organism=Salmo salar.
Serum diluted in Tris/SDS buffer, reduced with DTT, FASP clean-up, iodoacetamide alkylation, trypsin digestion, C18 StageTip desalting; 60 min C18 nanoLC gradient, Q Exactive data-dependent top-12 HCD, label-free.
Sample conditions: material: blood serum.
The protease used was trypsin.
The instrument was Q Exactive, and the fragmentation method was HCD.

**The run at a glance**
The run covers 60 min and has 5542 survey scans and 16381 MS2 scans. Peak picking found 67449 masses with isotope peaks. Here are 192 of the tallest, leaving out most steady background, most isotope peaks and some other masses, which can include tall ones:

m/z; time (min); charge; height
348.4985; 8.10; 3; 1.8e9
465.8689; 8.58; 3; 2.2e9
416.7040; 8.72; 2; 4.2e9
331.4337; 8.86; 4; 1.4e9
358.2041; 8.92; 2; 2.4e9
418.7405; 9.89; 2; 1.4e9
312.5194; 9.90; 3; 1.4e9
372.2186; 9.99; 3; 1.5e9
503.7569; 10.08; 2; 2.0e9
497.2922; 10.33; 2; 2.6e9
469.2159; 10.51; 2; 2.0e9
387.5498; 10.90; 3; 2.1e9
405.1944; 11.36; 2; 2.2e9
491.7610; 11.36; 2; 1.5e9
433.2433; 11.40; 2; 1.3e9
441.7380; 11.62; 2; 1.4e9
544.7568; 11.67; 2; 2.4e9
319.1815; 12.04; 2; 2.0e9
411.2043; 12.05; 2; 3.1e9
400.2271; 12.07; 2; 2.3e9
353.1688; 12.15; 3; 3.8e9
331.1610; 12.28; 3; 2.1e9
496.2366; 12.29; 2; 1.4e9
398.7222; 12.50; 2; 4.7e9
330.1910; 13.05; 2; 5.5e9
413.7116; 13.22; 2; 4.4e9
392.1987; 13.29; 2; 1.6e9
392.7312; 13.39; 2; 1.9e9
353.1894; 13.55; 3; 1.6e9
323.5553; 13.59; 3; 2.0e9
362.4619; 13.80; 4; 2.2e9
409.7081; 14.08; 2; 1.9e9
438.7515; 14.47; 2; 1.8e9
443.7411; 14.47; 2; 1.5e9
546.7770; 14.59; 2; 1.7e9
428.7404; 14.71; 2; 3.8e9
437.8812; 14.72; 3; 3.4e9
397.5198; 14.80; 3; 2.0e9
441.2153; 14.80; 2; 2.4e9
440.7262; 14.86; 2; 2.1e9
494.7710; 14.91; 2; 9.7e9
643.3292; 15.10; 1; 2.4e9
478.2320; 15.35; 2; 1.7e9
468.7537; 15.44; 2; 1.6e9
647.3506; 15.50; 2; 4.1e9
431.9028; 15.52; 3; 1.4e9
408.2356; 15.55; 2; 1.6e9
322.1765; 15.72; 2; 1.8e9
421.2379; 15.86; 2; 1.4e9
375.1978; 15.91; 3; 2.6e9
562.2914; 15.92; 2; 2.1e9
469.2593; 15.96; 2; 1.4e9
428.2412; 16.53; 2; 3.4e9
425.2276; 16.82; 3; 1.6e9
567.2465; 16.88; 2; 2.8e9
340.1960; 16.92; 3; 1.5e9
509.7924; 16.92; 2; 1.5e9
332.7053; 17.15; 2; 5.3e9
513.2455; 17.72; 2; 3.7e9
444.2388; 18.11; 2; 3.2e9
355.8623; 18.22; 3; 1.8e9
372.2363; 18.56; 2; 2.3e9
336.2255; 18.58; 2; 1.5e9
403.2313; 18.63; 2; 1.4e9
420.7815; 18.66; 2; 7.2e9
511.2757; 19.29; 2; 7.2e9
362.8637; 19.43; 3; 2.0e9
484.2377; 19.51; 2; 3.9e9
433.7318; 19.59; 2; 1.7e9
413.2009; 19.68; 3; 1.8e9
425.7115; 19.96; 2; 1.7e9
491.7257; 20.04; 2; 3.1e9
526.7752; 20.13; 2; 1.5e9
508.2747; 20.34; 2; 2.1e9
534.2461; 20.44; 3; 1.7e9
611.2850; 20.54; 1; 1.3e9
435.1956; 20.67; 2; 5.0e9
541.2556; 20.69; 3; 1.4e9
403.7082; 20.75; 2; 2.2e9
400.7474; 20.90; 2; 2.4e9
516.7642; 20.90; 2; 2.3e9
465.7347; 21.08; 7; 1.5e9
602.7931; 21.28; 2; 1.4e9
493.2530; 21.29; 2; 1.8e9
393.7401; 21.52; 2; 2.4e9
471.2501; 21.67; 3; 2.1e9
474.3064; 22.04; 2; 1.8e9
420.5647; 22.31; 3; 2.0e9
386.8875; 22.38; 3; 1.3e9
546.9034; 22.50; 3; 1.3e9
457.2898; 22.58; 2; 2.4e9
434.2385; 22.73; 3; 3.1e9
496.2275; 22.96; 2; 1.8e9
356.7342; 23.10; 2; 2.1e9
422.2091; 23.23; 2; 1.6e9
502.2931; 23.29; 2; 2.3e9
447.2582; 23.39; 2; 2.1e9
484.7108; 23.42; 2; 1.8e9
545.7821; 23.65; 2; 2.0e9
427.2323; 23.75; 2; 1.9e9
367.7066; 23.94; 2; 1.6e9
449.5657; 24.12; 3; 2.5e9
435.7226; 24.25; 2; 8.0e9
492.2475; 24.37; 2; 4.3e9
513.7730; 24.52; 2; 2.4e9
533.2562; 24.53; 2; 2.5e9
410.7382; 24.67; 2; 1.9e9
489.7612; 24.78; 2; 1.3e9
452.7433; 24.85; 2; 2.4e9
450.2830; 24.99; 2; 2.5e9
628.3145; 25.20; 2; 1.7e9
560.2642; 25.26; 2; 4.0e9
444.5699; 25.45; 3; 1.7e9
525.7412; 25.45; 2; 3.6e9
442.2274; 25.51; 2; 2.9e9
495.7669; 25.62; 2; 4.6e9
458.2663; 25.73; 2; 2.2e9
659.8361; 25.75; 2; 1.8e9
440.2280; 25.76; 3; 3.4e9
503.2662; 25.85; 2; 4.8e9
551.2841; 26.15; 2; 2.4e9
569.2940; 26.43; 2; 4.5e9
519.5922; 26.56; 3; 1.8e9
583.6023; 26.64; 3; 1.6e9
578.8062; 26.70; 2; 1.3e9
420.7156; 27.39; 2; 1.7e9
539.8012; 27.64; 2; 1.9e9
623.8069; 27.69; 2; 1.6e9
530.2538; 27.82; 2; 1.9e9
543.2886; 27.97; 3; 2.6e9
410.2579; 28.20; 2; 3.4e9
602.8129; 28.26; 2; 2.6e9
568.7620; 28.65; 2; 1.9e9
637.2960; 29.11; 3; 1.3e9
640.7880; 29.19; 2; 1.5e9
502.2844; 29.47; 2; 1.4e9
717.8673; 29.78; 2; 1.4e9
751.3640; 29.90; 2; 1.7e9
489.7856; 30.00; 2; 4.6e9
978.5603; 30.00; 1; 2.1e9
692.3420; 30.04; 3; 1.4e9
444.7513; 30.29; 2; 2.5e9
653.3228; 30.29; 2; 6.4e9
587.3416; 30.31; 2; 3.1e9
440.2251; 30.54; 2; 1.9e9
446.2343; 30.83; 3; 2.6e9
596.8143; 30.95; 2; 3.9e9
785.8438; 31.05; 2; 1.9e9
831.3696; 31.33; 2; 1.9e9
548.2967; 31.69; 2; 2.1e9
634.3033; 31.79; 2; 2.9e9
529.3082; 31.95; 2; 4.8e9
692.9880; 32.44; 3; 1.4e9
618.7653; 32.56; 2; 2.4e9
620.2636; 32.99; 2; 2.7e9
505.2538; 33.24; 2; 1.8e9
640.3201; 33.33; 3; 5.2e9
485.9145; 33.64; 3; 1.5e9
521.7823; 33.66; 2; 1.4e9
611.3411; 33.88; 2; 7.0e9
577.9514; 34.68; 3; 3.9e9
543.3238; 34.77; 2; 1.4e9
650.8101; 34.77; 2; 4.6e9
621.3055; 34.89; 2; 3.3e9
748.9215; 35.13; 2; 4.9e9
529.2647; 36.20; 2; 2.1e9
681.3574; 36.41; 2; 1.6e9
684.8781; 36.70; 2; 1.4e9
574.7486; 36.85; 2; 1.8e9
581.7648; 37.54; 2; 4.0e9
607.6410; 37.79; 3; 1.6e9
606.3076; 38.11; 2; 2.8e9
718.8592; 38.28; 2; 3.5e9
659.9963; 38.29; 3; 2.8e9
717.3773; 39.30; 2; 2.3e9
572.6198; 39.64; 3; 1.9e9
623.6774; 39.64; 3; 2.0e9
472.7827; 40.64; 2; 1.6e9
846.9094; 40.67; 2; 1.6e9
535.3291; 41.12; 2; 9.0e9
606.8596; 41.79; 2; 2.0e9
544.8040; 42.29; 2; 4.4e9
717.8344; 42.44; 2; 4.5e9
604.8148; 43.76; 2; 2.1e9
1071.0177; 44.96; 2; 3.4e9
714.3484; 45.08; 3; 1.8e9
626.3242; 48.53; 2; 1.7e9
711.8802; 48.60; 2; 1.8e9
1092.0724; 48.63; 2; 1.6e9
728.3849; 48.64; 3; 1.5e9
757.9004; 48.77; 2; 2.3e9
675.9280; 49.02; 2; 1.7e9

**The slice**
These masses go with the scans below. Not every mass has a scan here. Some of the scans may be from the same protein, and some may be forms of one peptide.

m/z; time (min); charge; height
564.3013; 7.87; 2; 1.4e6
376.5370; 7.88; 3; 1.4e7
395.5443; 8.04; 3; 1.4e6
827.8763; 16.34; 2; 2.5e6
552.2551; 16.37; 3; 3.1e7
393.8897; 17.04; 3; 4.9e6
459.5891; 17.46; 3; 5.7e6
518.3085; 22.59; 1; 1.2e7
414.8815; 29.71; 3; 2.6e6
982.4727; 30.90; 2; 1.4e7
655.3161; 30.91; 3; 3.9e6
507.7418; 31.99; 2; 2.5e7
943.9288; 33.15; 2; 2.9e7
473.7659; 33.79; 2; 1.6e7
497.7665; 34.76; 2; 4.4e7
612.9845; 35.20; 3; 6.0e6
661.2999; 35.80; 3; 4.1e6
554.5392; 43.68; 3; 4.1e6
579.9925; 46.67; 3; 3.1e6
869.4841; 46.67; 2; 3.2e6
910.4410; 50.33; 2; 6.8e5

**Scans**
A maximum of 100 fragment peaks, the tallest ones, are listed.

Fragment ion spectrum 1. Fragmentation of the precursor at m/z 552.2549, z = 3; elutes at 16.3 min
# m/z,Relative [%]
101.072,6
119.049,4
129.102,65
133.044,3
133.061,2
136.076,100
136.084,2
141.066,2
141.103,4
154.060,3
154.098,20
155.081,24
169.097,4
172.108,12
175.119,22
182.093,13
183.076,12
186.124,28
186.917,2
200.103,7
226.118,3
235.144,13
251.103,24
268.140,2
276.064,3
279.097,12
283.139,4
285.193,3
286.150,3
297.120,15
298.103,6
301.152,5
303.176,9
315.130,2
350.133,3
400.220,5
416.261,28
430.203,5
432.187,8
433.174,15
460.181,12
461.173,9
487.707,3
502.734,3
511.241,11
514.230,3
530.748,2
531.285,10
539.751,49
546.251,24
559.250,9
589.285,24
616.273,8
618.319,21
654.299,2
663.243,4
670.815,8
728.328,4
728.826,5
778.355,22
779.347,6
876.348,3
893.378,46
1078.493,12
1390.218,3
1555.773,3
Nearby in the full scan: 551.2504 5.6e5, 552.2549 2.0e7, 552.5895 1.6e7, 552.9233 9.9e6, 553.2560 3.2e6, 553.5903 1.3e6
Peptide call: QADYVGKDC(+57.02)SDIQR
Posterior probability: 0.99
Identified fragments:
| m/z | ion |
|---|---|
| 101.072 | a(1) |
| 133.044 | imm C(cam) |
| 136.076 | imm Y |
| 172.108 | a(2) |
| 175.119 | y(1) |
| 182.093 | b(2)-18 |
| 183.076 | b(2)-17 |
| 186.124 | int. GK |
| 200.103 | b(2) |
| 251.103 | int. DY-28 |
| 276.064 | int. DC(+57.02) |
| 279.097 | int. DY |
| 285.193 | int. VGK |
| 286.150 | y(2)-17 |
| 297.120 | b(3)-18 |
| 298.103 | b(3)-17 |
| 301.152 | y(5)-17^2+ |
| 303.176 | y(2) |
| 315.130 | b(3) |
| 350.133 | int. ADY |
| 400.220 | int. VGKD |
| 416.261 | y(3) |
| 430.203 | b(8)-18^2+ |
| 460.181 | b(4)-18 |
| 511.241 | y(8)^2+ |
| 530.748 | y(9)-18^2+ |
| 531.285 | y(4) |
| 539.751 | y(9)^2+ |
| 546.251 | precursor-18^3+ |
| 559.250 | b(5)-18 |
| 589.285 | y(10)^2+ |
| 616.273 | b(6)-18 |
| 618.319 | y(5) |
| 670.815 | y(11)^2+ |
| 728.328 | y(12)^2+ |
| 728.826 | y(12)^2+ iso1 |
| 778.355 | y(6) |
| 876.348 | y(7)-17 |
| 893.378 | y(7) |
| 1078.493 | y(9) |

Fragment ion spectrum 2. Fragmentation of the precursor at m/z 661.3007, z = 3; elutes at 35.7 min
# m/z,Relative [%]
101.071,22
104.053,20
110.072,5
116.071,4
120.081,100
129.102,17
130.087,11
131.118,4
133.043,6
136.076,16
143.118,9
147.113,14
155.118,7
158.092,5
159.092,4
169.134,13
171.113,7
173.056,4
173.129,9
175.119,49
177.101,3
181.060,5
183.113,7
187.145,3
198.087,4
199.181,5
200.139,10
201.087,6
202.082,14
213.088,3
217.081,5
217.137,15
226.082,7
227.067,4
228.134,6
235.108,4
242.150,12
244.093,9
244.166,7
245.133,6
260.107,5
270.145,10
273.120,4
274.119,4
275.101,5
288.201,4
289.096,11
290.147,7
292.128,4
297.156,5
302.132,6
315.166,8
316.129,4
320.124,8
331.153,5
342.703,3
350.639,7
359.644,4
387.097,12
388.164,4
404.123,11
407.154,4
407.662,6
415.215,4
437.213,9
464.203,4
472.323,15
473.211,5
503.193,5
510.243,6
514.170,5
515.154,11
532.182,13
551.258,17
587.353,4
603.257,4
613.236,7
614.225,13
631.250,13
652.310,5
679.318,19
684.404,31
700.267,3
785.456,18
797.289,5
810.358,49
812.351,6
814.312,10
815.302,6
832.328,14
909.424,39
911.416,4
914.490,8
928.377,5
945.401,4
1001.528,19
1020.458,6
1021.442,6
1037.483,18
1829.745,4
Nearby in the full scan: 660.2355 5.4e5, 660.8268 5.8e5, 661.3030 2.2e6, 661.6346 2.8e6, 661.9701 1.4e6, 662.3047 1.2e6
Peptide call: QDC(+57.02)QVSNIQVMQNFDR
Posterior probability: 0.99
Identified fragments:
| m/z | ion |
|---|---|
| 101.071 | a(1) |
| 104.053 | imm M |
| 120.081 | imm F |
| 133.043 | imm C(cam) |
| 158.092 | y(1)-17 |
| 175.119 | y(1) |
| 200.139 | int. QV-28 |
| 202.082 | int. SN |
| 226.082 | b(2)-18 |
| 227.067 | b(2)-17 |
| 228.134 | int. QV |
| 242.150 | int. IQ |
| 244.093 | b(2) |
| 260.107 | int. MQ |
| 273.120 | y(2)-17 |
| 289.096 | int. C(+57.02)Q |
| 290.147 | y(2) |
| 297.156 | int. QVS-18 |
| 315.166 | int. QVS |
| 331.153 | y(5)-18^2+ |
| 387.097 | b(3)-17 |
| 388.164 | int. C(+57.02)QV |
| 404.123 | b(3) |
| 437.213 | y(3) |
| 503.193 | int. DC(+57.02)QV |
| 510.243 | y(8)-18^2+ |
| 514.170 | b(4)-18 |
| 515.154 | b(4)-17 |
| 532.182 | b(4) |
| 551.258 | y(4) |
| 603.257 | a(5) |
| 613.236 | b(5)-18 |
| 614.225 | b(5)-17 |
| 631.250 | b(5) |
| 679.318 | y(5) |
| 700.267 | b(6)-18 |
| 810.358 | y(6) |
| 814.312 | b(7)-18 |
| 815.302 | b(7)-17 |
| 832.328 | b(7) |
| 909.424 | y(7) |
| 928.377 | b(8)-17 |
| 945.401 | b(8) |
| 1020.458 | y(8)-17 |
| 1037.483 | y(8) |

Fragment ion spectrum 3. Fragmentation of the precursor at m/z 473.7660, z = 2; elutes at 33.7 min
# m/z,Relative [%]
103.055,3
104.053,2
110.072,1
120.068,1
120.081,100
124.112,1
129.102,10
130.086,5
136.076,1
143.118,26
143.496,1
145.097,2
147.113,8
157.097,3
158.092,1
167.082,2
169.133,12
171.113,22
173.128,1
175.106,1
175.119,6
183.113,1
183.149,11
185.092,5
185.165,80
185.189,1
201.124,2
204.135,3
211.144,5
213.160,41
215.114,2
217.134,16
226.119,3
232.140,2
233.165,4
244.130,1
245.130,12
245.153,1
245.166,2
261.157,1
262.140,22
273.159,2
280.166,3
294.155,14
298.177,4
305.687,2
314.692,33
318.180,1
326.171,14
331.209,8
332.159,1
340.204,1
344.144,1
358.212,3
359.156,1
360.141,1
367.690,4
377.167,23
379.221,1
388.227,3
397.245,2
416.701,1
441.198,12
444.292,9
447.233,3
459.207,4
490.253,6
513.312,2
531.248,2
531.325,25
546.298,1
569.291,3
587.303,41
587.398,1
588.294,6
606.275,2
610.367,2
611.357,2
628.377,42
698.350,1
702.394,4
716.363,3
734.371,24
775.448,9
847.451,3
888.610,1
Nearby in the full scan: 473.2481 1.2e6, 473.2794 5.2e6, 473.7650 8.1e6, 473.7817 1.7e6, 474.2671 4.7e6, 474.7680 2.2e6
Peptide call: VLFPIDDK
Posterior probability: 0.99
Identified fragments:
| m/z | ion |
|---|---|
| 120.081 | imm F |
| 129.102 | y(1)-18 |
| 130.086 | y(1)-17 |
| 147.113 | y(1) |
| 183.149 | int. PI-28 |
| 185.165 | a(2) |
| 211.144 | int. PI |
| 213.160 | b(2) |
| 217.134 | int. FP-28 |
| 244.130 | y(2)-18 |
| 245.130 | int. FP |
| 262.140 | y(2) |
| 294.155 | y(5)^2+ |
| 326.171 | int. PID |
| 344.144 | int. IDD |
| 358.212 | int. LFP |
| 359.156 | y(3)-18 |
| 360.141 | y(3)-17 |
| 367.690 | y(6)^2+ |
| 377.167 | y(3) |
| 441.198 | int. PIDD |
| 490.253 | y(4) |
| 569.291 | y(5)-18 |
| 587.303 | y(5) |
| 716.363 | y(6)-18 |
| 734.371 | y(6) |
| 847.451 | y(7) |

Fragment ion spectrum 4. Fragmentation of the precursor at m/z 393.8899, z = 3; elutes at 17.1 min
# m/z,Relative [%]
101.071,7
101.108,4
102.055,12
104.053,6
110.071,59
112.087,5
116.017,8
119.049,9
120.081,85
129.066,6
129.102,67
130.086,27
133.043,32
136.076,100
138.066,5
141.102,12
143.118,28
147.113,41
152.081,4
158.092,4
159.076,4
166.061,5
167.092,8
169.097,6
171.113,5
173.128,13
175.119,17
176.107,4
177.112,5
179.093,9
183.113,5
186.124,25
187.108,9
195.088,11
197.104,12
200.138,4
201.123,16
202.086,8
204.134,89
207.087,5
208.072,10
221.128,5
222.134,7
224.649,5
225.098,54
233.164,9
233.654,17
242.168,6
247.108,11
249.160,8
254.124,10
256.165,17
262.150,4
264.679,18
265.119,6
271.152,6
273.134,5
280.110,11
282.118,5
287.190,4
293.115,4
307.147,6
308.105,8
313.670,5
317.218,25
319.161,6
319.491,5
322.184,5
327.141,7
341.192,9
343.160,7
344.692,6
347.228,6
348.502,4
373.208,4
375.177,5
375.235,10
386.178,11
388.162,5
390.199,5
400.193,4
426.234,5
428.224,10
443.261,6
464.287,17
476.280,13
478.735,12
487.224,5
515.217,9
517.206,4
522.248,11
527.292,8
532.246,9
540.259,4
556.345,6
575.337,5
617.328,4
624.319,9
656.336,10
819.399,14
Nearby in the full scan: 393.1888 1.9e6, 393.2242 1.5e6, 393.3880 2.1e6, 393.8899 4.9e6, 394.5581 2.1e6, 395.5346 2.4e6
Peptide call: K(+57.02)KEIC(+57.02)FLGK
Posterior probability: 0.55
Alternatives: KK(+57.02)EIC(+57.02)FLGK (confidence 0.10); (+57.02)-KKEIC(+57.02)FLGK (confidence 0.05)
Identified fragments for the first candidate:
| m/z | ion |
|---|---|
| 101.108 | imm K |
| 102.055 | imm E |
| 120.081 | imm F |
| 129.102 | y(1)-18 |
| 130.086 | y(1)-17 |
| 133.043 | imm C(cam) |
| 147.113 | y(1) |
| 186.124 | y(2)-18 |
| 187.108 | y(2)-17 |
| 204.134 | y(2) |
| 222.134 | b(3)^2+ |
| 317.218 | y(3) |
| 426.234 | b(3)-17 |
| 443.261 | b(3) |
| 464.287 | y(4) |
| 556.345 | b(4) |
| 624.319 | y(5) |

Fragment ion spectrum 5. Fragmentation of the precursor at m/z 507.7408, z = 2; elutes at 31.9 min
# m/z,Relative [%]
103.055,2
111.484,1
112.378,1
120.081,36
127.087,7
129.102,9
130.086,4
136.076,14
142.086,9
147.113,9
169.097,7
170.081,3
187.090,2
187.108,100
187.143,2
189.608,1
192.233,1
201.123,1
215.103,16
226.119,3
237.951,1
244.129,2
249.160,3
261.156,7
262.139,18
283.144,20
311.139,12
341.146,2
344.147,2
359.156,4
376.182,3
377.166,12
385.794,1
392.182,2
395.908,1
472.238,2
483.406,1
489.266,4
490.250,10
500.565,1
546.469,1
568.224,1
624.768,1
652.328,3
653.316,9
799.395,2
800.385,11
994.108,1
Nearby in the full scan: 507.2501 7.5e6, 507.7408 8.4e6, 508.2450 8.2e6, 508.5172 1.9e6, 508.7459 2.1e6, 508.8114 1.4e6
Peptide call: DVFYIDDK
Posterior probability: 0.99
Identified fragments:
| m/z | ion |
|---|---|
| 120.081 | imm F |
| 129.102 | y(1)-18 |
| 130.086 | y(1)-17 |
| 136.076 | imm Y |
| 147.113 | y(1) |
| 187.108 | a(2) |
| 215.103 | b(2) |
| 244.129 | y(2)-18 |
| 262.139 | y(2) |
| 283.144 | int. FY-28 |
| 311.139 | int. FY |
| 344.147 | int. IDD |
| 359.156 | y(3)-18 |
| 377.166 | y(3) |
| 392.182 | y(6)-17^2+ |
| 472.238 | y(4)-18 |
| 490.250 | y(4) |
| 653.316 | y(5) |
| 800.385 | y(6) |

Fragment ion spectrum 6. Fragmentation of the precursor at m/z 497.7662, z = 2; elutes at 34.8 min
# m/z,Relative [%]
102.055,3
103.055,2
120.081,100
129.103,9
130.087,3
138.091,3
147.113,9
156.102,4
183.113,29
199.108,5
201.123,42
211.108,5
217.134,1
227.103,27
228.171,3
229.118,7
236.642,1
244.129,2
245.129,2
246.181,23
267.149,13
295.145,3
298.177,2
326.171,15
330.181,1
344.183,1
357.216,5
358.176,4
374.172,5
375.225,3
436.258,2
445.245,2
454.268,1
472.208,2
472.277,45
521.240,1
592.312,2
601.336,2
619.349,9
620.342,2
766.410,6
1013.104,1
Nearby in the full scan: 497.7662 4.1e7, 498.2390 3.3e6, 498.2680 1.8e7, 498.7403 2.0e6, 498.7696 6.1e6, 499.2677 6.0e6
Peptide call: EVFFPEVK
Posterior probability: 0.99
Identified fragments:
| m/z | ion |
|---|---|
| 102.055 | a(1) |
| 120.081 | imm F |
| 129.103 | y(1)-18 |
| 130.087 | y(1)-17 |
| 147.113 | y(1) |
| 199.108 | int. PE-28 |
| 201.123 | a(2) |
| 211.108 | b(2)-18 |
| 217.134 | int. FP-28 |
| 227.103 | int. PE |
| 228.171 | y(2)-18 |
| 229.118 | b(2) |
| 236.642 | y(4)^2+ |
| 245.129 | int. FP |
| 246.181 | y(2) |
| 267.149 | int. FF-28 |
| 295.145 | int. FF |
| 326.171 | int. PEV |
| 357.216 | y(3)-18 |
| 358.176 | b(3)-18 |
| 374.172 | int. FPE |
| 375.225 | y(3) |
| 454.268 | y(4)-18 |
| 472.277 | y(4) |
| 521.240 | int. FFPE |
| 601.336 | y(5)-18 |
| 619.349 | y(5) |
| 766.410 | y(6) |

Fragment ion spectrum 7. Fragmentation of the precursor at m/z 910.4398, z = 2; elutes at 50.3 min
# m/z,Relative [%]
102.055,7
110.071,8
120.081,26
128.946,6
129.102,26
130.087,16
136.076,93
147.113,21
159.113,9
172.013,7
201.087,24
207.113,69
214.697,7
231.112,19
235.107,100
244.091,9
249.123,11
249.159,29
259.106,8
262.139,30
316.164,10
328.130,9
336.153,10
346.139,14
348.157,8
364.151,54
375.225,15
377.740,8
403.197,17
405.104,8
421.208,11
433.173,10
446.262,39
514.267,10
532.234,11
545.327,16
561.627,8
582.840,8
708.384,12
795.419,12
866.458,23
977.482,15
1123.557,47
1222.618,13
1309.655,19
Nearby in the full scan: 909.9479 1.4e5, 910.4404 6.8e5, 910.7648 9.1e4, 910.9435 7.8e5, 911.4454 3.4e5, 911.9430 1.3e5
Peptide call: YAEFSVEQASYVALDK
Posterior probability: 0.99
Identified fragments:
| m/z | ion |
|---|---|
| 102.055 | imm E |
| 120.081 | imm F |
| 129.102 | y(1)-18 |
| 130.087 | y(1)-17 |
| 136.076 | imm Y |
| 147.113 | y(1) |
| 201.087 | int. AE |
| 207.113 | a(2) |
| 235.107 | b(2) |
| 262.139 | y(2) |
| 336.153 | a(3) |
| 346.139 | b(3)-18 |
| 348.157 | int. AEF |
| 364.151 | b(3) |
| 375.225 | y(3) |
| 421.208 | int. ASYV |
| 446.262 | y(4) |
| 545.327 | y(5) |
| 708.384 | y(6) |
| 795.419 | y(7) |
| 866.458 | y(8) |
| 977.482 | y(9)-17 |
| 1123.557 | y(10) |
| 1222.618 | y(11) |
| 1309.655 | y(12) |

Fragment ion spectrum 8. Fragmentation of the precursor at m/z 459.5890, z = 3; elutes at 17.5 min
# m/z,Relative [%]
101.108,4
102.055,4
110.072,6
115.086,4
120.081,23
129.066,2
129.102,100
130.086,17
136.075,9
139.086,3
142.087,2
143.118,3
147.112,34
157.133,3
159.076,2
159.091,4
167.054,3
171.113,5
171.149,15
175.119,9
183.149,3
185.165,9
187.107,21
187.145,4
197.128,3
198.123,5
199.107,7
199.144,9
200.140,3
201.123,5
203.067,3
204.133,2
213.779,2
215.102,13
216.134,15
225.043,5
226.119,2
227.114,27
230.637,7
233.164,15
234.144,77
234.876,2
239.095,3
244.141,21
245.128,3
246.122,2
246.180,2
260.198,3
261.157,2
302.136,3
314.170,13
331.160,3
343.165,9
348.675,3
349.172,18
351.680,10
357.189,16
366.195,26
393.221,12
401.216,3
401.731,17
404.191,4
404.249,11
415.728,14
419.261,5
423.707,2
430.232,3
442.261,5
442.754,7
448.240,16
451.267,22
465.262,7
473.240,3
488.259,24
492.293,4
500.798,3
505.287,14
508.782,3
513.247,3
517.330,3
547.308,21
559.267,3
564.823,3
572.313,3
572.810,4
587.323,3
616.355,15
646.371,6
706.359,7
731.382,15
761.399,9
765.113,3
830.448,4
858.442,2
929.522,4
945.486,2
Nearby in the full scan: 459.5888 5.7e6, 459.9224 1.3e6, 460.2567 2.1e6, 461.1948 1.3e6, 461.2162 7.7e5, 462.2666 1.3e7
Peptide call: SRPFKDVVVDSK
Posterior probability: 0.99
Identified fragments:
| m/z | ion |
|---|---|
| 101.108 | imm K |
| 120.081 | imm F |
| 129.102 | y(1)-18 |
| 130.086 | y(1)-17 |
| 147.112 | y(1) |
| 171.149 | int. VV-28 |
| 187.107 | int. DV-28 |
| 199.144 | int. VV |
| 203.067 | int. DS |
| 215.102 | int. DV |
| 216.134 | y(2)-18 |
| 227.114 | b(2)-17 |
| 234.144 | y(2) |
| 244.141 | b(2) |
| 245.128 | int. PF |
| 302.136 | int. VDS |
| 314.170 | int. DVV |
| 331.160 | y(3)-18 |
| 349.172 | y(3) |
| 357.189 | b(6)-18^2+ |
| 366.195 | b(6)^2+ |
| 415.728 | b(7)^2+ |
| 430.232 | y(4)-18 |
| 448.240 | y(4) |
| 465.262 | b(8)^2+ |
| 488.259 | b(4) |
| 547.308 | y(5) |
| 572.313 | b(10)^2+ |
| 572.810 | b(10)^2+ iso1 |
| 616.355 | b(5) |
| 646.371 | y(6) |
| 731.382 | b(6) |
| 761.399 | y(7) |
| 830.448 | b(7) |
| 929.522 | b(8) |

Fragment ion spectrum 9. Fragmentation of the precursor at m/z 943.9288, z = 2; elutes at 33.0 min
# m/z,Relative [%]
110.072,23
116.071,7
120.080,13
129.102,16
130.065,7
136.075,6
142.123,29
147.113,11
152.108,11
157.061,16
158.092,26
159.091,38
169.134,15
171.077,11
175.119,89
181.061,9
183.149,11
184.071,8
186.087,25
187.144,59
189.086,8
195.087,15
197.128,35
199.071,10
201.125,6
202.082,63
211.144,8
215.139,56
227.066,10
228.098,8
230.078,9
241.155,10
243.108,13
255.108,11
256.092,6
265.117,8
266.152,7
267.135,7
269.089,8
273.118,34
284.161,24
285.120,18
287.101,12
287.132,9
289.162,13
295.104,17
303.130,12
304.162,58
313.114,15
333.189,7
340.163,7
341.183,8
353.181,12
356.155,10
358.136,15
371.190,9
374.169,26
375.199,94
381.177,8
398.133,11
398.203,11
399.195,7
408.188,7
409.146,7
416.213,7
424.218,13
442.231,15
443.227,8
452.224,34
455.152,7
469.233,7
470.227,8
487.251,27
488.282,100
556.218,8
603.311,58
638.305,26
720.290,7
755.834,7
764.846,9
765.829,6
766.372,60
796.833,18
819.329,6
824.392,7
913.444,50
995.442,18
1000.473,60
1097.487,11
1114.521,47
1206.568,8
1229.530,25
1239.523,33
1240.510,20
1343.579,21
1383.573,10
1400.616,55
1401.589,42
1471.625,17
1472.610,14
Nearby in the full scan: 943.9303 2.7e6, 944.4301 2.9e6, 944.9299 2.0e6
Peptide call: LTSNAGNDNSFYDLAER
Posterior probability: 0.99
Identified fragments:
| m/z | ion |
|---|---|
| 120.080 | imm F |
| 136.075 | imm Y |
| 158.092 | y(1)-17 |
| 171.077 | int. TS-18 |
| 175.119 | y(1) |
| 184.071 | int. SN-18 |
| 186.087 | int. NA |
| 187.144 | a(2) |
| 189.086 | int. TS |
| 197.128 | b(2)-18 |
| 202.082 | int. SN |
| 215.139 | b(2) |
| 230.078 | int. ND |
| 243.108 | int. NAG |
| 255.108 | int. SNA-18 |
| 273.118 | int. SNA |
| 284.161 | b(3)-18 |
| 285.120 | int. TSN-18 |
| 287.101 | int. GND |
| 287.132 | y(2)-17 |
| 303.130 | int. TSN |
| 304.162 | y(2) |
| 358.136 | int. AGND |
| 374.169 | int. TSNA |
| 375.199 | y(3) |
| 398.203 | b(4)-18 |
| 416.213 | b(4) |
| 470.227 | b(5)-17 |
| 487.251 | b(5) |
| 488.282 | y(4) |
| 603.311 | y(5) |
| 766.372 | y(6) |
| 913.444 | y(7) |
| 1000.473 | y(8) |
| 1097.487 | y(9)-17 |
| 1114.521 | y(9) |
| 1229.530 | y(10) |
| 1343.579 | y(11) |
| 1383.573 | y(12)-17 |
| 1400.616 | y(12) |

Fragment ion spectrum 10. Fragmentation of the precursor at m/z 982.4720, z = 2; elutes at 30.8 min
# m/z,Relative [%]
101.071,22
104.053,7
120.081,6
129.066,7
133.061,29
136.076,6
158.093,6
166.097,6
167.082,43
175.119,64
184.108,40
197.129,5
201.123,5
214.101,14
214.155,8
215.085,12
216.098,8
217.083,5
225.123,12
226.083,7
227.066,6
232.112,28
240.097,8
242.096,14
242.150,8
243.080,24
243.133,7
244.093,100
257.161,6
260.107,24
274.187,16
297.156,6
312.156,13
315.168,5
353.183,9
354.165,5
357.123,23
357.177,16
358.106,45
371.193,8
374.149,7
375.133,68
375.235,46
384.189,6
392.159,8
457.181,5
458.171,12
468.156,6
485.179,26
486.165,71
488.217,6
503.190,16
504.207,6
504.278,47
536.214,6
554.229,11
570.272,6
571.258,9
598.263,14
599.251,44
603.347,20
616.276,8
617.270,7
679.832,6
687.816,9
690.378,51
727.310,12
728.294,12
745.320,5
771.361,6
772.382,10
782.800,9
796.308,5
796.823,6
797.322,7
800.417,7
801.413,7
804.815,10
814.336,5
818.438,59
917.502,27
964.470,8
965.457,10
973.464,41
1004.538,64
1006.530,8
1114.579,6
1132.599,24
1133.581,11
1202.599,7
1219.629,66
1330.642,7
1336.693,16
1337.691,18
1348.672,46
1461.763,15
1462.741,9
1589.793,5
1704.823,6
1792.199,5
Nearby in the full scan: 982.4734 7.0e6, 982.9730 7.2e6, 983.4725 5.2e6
Peptide call: QMDQLESQSVQSVETVR
Posterior probability: 0.99
Identified fragments:
| m/z | ion |
|---|---|
| 101.071 | a(1) |
| 104.053 | imm M |
| 158.093 | y(1)-17 |
| 175.119 | y(1) |
| 201.123 | int. TV |
| 214.155 | int. QL-28 |
| 216.098 | int. SQ |
| 217.083 | int. ES |
| 225.123 | int. LE-18 |
| 232.112 | a(2) |
| 242.096 | b(2)-18 |
| 242.150 | int. QL |
| 243.080 | b(2)-17 |
| 243.133 | int. LE |
| 244.093 | int. DQ |
| 257.161 | y(2)-17 |
| 260.107 | b(2) |
| 274.187 | y(2) |
| 297.156 | int. QSV-18 |
| 315.168 | int. QSV |
| 353.183 | int. QLE-18 |
| 357.123 | b(3)-18 |
| 357.177 | int. DQL |
| 358.106 | b(3)-17 |
| 371.193 | int. QLE |
| 375.133 | b(3) |
| 375.235 | y(3) |
| 485.179 | b(4)-18 |
| 486.165 | b(4)-17 |
| 488.217 | int. MDQL |
| 503.190 | b(4) |
| 504.278 | y(4) |
| 598.263 | b(5)-18 |
| 599.251 | b(5)-17 |
| 603.347 | y(5) |
| 616.276 | b(5) |
| 690.378 | y(6) |
| 727.310 | b(6)-18 |
| 728.294 | b(6)-17 |
| 745.320 | b(6) |
| 801.413 | y(7)-17 |
| 814.336 | b(7)-18 |
| 818.438 | y(7) |
| 917.502 | y(8) |
| 973.464 | precursor-18^2+ |
| 1004.538 | y(9) |
| 1114.579 | y(10)-18 |
| 1132.599 | y(10) |
| 1202.599 | y(11)-17 |
| 1219.629 | y(11) |
| 1348.672 | y(12) |
| 1461.763 | y(13) |

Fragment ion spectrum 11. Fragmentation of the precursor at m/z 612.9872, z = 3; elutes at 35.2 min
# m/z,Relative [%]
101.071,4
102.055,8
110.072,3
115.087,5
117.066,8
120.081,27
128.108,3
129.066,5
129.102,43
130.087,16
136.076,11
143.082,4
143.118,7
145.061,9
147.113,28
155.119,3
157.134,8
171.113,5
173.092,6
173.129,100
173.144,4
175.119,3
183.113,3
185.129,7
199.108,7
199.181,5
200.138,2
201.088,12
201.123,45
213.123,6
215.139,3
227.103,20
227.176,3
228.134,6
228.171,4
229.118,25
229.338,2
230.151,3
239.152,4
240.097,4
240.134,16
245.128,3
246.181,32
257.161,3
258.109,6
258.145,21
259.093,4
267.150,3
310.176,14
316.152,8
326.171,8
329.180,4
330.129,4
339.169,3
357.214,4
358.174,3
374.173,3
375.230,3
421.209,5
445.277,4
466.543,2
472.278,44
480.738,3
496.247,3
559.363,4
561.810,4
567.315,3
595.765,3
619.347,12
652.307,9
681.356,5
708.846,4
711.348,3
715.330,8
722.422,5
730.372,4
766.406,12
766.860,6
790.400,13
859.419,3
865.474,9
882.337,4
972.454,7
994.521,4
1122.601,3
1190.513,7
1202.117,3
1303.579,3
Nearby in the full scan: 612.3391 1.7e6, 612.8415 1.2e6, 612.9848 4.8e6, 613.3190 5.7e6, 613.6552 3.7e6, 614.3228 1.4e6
Against scan 6, the neutral mass is about 842.42 Da heavier. The peaks in common include scan 6's y(1), y(2), y(3), y(4), y(5) and y(6).
Peptide call: SGLAEEQKEVFFPEVK
Posterior probability: 0.90
Identified fragments:
| m/z | ion |
|---|---|
| 101.071 | imm Q |
| 102.055 | imm E |
| 117.066 | a(2) |
| 120.081 | imm F |
| 129.102 | y(1)-18 |
| 130.087 | y(1)-17 |
| 145.061 | b(2) |
| 147.113 | y(1) |
| 228.171 | y(2)-18 |
| 230.151 | a(3) |
| 240.134 | b(3)-18 |
| 246.181 | y(2) |
| 258.145 | b(3) |
| 310.176 | y(5)^2+ |
| 326.171 | int. PEV |
| 329.180 | b(4) |
| 330.129 | int. AEE |
| 357.214 | y(3)-18 |
| 374.173 | int. FPE |
| 375.230 | y(3) |
| 472.278 | y(4) |
| 561.810 | y(9)^2+ |
| 619.347 | y(5) |
| 681.356 | y(11)-18^2+ |
| 715.330 | b(7) |
| 766.406 | y(6) |
| 790.400 | y(13)^2+ |
| 865.474 | y(7) |
| 972.454 | b(9) |
| 994.521 | y(8) |
| 1122.601 | y(9) |

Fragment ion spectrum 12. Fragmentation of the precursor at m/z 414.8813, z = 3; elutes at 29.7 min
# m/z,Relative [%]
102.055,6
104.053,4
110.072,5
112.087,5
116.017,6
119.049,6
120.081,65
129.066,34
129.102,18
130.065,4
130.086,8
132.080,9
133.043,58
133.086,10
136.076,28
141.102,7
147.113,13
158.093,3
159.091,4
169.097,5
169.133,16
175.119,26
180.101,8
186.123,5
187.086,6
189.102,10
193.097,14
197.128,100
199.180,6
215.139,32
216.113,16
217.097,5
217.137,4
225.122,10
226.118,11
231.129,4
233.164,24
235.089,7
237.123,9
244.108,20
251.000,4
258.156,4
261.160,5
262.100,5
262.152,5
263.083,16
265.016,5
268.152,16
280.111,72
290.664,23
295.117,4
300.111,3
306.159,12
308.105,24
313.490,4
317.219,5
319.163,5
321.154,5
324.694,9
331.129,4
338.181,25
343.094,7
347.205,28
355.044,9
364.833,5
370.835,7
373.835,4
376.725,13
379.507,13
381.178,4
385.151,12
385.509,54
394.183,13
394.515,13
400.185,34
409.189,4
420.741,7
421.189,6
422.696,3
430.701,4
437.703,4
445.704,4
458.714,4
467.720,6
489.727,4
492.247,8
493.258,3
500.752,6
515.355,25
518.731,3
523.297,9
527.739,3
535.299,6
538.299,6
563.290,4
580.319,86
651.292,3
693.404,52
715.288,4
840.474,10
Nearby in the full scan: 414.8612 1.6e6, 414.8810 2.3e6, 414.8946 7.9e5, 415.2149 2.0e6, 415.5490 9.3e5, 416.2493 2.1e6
Peptide call: EIC(+57.02)FLGK(+57.02)YR
Posterior probability: 0.90
Identified fragments:
| m/z | ion |
|---|---|
| 102.055 | a(1) |
| 112.087 | imm R-17 |
| 120.081 | imm F |
| 133.043 | imm C(cam) |
| 136.076 | imm Y |
| 158.093 | y(1)-17 |
| 175.119 | y(1) |
| 215.139 | a(2) |
| 225.122 | b(2)-18 |
| 262.152 | y(3)^2+ |
| 290.664 | y(4)^2+ |
| 321.154 | y(2)-17 |
| 338.181 | y(2) |
| 347.205 | y(5)^2+ |
| 385.151 | b(3)-18 |
| 420.741 | y(6)^2+ |
| 421.189 | int. IC(+57.02)F |
| 492.247 | y(7)-17^2+ |
| 500.752 | y(7)^2+ |
| 523.297 | y(3) |
| 563.290 | y(4)-17 |
| 580.319 | y(4) |
| 693.404 | y(5) |
| 840.474 | y(6) |

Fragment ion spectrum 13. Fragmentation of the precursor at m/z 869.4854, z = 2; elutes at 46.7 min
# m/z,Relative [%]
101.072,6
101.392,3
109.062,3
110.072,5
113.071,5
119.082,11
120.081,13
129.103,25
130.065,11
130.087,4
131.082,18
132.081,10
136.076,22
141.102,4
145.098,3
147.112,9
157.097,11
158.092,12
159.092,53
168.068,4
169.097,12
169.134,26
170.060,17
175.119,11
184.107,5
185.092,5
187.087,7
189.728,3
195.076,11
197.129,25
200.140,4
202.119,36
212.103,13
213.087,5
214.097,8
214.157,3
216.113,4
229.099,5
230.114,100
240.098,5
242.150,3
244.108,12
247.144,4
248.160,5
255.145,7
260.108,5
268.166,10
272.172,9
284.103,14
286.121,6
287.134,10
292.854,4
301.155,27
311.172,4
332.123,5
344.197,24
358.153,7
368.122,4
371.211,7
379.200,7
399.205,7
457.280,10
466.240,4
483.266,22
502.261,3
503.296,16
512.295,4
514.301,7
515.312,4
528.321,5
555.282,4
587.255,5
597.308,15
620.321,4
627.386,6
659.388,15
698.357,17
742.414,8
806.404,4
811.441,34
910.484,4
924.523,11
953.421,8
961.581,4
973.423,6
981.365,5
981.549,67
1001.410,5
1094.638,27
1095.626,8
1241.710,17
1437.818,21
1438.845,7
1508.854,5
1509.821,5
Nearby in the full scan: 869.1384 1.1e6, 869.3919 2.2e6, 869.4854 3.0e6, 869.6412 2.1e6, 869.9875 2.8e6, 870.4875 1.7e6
Peptide call: TQAPVFLGIITNPNPR
Posterior probability: 0.99
Identified fragments:
| m/z | ion |
|---|---|
| 101.072 | imm Q |
| 120.081 | imm F |
| 141.102 | int. AP-28 |
| 158.092 | y(1)-17 |
| 169.097 | int. AP |
| 169.134 | int. PV-28 |
| 175.119 | y(1) |
| 197.129 | int. PV |
| 202.119 | a(2) |
| 212.103 | b(2)-18 |
| 213.087 | b(2)-17 |
| 230.114 | b(2) |
| 247.144 | int. VF |
| 255.145 | y(2)-17 |
| 268.166 | int. APV |
| 272.172 | y(2) |
| 301.155 | b(3) |
| 344.197 | int. PVF |
| 457.280 | int. PVFL |
| 466.240 | y(4)-17 |
| 483.266 | y(4) |
| 514.301 | int. PVFLG |
| 597.308 | y(5) |
| 627.386 | int. PVFLGI |
| 698.357 | y(6) |
| 811.441 | y(7) |
| 924.523 | y(8) |
| 981.549 | y(9) |
| 1094.638 | y(10) |
| 1241.710 | y(11) |
| 1437.818 | y(13) |
| 1508.854 | y(14) |

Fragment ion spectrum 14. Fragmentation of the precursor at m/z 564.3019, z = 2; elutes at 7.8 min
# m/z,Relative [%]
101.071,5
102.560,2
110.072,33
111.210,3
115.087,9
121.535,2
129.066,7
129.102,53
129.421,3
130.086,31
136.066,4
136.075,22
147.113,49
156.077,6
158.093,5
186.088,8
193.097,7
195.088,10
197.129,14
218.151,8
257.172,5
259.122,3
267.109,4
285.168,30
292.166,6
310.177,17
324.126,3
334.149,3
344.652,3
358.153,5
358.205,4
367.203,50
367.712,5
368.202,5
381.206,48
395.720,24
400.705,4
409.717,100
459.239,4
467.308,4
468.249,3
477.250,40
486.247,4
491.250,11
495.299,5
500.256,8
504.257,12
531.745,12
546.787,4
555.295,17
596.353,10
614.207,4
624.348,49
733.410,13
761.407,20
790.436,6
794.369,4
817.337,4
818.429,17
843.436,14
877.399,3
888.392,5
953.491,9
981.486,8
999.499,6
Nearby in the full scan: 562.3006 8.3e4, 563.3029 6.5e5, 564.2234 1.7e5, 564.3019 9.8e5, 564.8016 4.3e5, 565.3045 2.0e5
Peptide call: GARPIEHGYK
Posterior probability: 0.99
Identified fragments:
| m/z | ion |
|---|---|
| 101.071 | a(2) |
| 110.072 | imm H |
| 129.066 | b(2) |
| 129.102 | y(1)-18 |
| 130.086 | y(1)-17 |
| 136.075 | imm Y |
| 147.113 | y(1) |
| 195.088 | int. HG |
| 257.172 | a(3) |
| 267.109 | int. EH |
| 285.168 | b(3) |
| 292.166 | y(2)-18 |
| 310.177 | y(2) |
| 358.153 | int. HGY |
| 381.206 | b(7)^2+ |
| 409.717 | b(8)^2+ |
| 467.308 | a(5) |
| 477.250 | int. PIEH |
| 486.247 | y(4)-18 |
| 491.250 | b(9)^2+ |
| 495.299 | b(5) |
| 504.257 | y(4) |
| 555.295 | precursor-18^2+ |
| 596.353 | a(6) |
| 624.348 | b(6) |
| 733.410 | a(7) |
| 761.407 | b(7) |
| 790.436 | a(8) |
| 818.429 | b(8) |
| 843.436 | y(7) |
| 953.491 | a(9) |
| 981.486 | b(9) |

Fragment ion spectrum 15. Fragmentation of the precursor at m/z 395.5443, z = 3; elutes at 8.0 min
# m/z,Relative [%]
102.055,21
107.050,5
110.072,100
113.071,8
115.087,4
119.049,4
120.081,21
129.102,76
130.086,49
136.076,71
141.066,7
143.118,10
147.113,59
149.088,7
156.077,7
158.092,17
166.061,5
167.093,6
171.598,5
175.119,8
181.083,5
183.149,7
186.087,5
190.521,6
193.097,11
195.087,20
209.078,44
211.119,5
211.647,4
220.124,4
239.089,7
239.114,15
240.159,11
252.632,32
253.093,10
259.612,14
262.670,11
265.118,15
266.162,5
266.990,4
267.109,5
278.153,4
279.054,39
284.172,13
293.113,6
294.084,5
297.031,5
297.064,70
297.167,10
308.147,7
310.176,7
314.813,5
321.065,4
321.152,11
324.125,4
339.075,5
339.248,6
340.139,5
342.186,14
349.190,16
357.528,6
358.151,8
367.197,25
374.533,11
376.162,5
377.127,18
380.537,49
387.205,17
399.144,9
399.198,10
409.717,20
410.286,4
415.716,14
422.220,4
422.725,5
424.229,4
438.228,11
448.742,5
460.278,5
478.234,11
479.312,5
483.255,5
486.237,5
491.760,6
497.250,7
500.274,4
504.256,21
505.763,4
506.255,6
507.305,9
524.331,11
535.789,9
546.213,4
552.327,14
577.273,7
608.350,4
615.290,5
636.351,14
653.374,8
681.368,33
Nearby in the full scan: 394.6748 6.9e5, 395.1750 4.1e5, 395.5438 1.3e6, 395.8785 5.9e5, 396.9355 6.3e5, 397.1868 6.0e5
Relative to scan 14, this peptide measures about 57.02 Da heavier. Recurring here: that scan's y(1), y(2) and y(4). Shifted by that mass, divided by the ion's charge: scan 14's b(2) to 186.087, b(3) to 342.186, b(5) to 552.327, b(6) to 681.368, b(7)^2+ to 409.717.
Peptide call: (+57.02)-GARPIEHGYK
Posterior probability: 0.85
Identified fragments:
| m/z | ion |
|---|---|
| 102.055 | imm E |
| 110.072 | imm H |
| 129.102 | y(1)-18 |
| 130.086 | y(1)-17 |
| 136.076 | imm Y |
| 147.113 | y(1) |
| 158.092 | a(2) |
| 171.598 | b(3)^2+ |
| 186.087 | b(2) |
| 211.119 | b(4)-18^2+ |
| 220.124 | b(4)^2+ |
| 252.632 | y(4)^2+ |
| 308.147 | y(5)-18^2+ |
| 310.176 | y(2) |
| 342.186 | b(3) |
| 357.528 | y(9)^3+ |
| 358.151 | int. HGY |
| 367.197 | y(3) |
| 409.717 | b(7)^2+ |
| 422.220 | y(7)^2+ |
| 438.228 | b(8)^2+ |
| 491.760 | y(8)-17^2+ |
| 500.274 | y(8)^2+ |
| 504.256 | y(4) |
| 524.331 | a(5) |
| 535.789 | y(9)^2+ |
| 552.327 | b(5) |
| 615.290 | y(5)-18 |
| 653.374 | a(6) |
| 681.368 | b(6) |

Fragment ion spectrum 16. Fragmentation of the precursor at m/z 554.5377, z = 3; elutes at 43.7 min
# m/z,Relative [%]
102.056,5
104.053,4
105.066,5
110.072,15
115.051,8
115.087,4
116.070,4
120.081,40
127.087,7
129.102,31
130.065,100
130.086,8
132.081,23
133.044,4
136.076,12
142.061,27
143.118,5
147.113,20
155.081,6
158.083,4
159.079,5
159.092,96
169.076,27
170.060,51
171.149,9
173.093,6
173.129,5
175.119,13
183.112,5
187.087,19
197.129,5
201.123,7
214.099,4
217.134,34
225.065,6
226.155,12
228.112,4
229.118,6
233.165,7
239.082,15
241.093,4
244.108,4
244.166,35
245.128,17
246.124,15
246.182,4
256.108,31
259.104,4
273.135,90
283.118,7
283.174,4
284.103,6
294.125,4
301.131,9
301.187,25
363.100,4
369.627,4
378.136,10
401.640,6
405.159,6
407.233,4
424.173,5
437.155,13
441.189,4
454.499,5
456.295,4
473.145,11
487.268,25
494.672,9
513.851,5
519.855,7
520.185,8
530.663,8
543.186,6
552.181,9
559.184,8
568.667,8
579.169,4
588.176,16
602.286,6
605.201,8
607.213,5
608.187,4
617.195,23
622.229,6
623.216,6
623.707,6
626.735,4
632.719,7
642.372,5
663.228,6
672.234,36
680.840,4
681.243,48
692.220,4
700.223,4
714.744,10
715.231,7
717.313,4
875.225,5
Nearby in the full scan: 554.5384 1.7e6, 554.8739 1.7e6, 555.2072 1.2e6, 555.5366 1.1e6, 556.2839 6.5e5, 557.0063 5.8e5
Peptide call: NWPFC(+57.02)SDDDWGPK, carrying a calcium ion in place of two protons (+37.947 Da) at an undetermined site
Posterior probability: 0.90
Identified fragments:
| m/z | ion |
|---|---|
| 120.081 | imm F |
| 129.102 | y(1)-18 |
| 130.086 | y(1)-17 |
| 133.044 | imm C(cam) |
| 147.113 | y(1) |
| 159.092 | imm W |
| 226.155 | y(2)-18 |
| 244.166 | y(2) |
| 273.135 | a(2) |
| 283.118 | b(2)-18 |
| 284.103 | b(2)-17 |
| 301.131 | b(2) |
| 301.187 | y(3) |
| 405.159 | int. PFC(+57.02) |
| 454.499 | y(11)^3+ |
| 487.268 | y(4) |
| 559.184 | y(9)^2+ |
| 602.286 | y(5) |
| 623.707 | y(10)-18^2+ |
| 632.719 | y(10)^2+ |
| 672.234 | y(11)-18^2+ |
| 681.243 | y(11)^2+ |
| 717.313 | y(6) |

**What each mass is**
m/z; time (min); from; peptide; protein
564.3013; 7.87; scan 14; GARPIEHGYK; fga
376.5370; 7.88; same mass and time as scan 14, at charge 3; GARPIEHGYK; fga
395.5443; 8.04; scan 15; (+57.02)-GARPIEHGYK; fga
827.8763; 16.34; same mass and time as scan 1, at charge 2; QADYVGKDC(+57.02)SDIQR; fga
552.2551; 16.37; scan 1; QADYVGKDC(+57.02)SDIQR; fga
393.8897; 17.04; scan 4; K(+57.02)KEIC(+57.02)FLGK (uncertain); Plasma retinol-binding protein II (A0A1S3NEB8), if the peptide is right
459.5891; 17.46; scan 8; SRPFKDVVVDSK; fga
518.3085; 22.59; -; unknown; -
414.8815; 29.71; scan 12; EIC(+57.02)FLGK(+57.02)YR; Plasma retinol-binding protein II (A0A1S3NEB8)
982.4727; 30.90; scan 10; QMDQLESQSVQSVETVR; fga
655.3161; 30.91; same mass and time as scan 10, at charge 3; QMDQLESQSVQSVETVR; fga
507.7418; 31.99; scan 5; DVFYIDDK; Alpha-2-antiplasmin isoform X1 (A0ABM3DLQ9)
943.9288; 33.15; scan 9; LTSNAGNDNSFYDLAER; fga
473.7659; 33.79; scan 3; VLFPIDDK; Alpha-2-antiplasmin isoform X1 (A0ABM3DLQ9)
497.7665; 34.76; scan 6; EVFFPEVK; fga
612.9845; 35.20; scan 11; SGLAEEQKEVFFPEVK; fga
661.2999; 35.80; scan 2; QDC(+57.02)QVSNIQVMQNFDR; Plasma retinol-binding protein II (A0A1S3NEB8)
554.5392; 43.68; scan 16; NWPFC(+57.02)SDDDWGPK with a calcium ion in place of two protons (+37.947 Da); the site is not settled; fga
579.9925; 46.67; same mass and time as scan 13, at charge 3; TQAPVFLGIITNPNPR; Alpha-2-antiplasmin isoform X1 (A0ABM3DLQ9)
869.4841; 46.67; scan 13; TQAPVFLGIITNPNPR; Alpha-2-antiplasmin isoform X1 (A0ABM3DLQ9)
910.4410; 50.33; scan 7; YAEFSVEQASYVALDK; fga

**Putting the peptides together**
- Scans 1, 6, 7, 8, 9, 10, 11, 14, 15 and 16: 9 peptides of Fibrinogen alpha chain isoform X1 (fga, A0A1S3SBW9). These scans cover residues 30-39, 48-60, 114-130, 184-216, 223-234, 237-252 and 485-498 of its 740 residues.
- Scans 2 and 12: 2 peptides of Plasma retinol-binding protein II (LOC106578982, A0A1S3NEB8). These scans cover residues 17-32 and 173-181 of its 192 residues. Scan 4 may belong here too.
- Scans 3, 5 and 13: 3 peptides of Alpha-2-antiplasmin isoform X1 (LOC106581172, A0ABM3DLQ9). These scans cover residues 275-282, 445-460 and 476-483 of its 497 residues.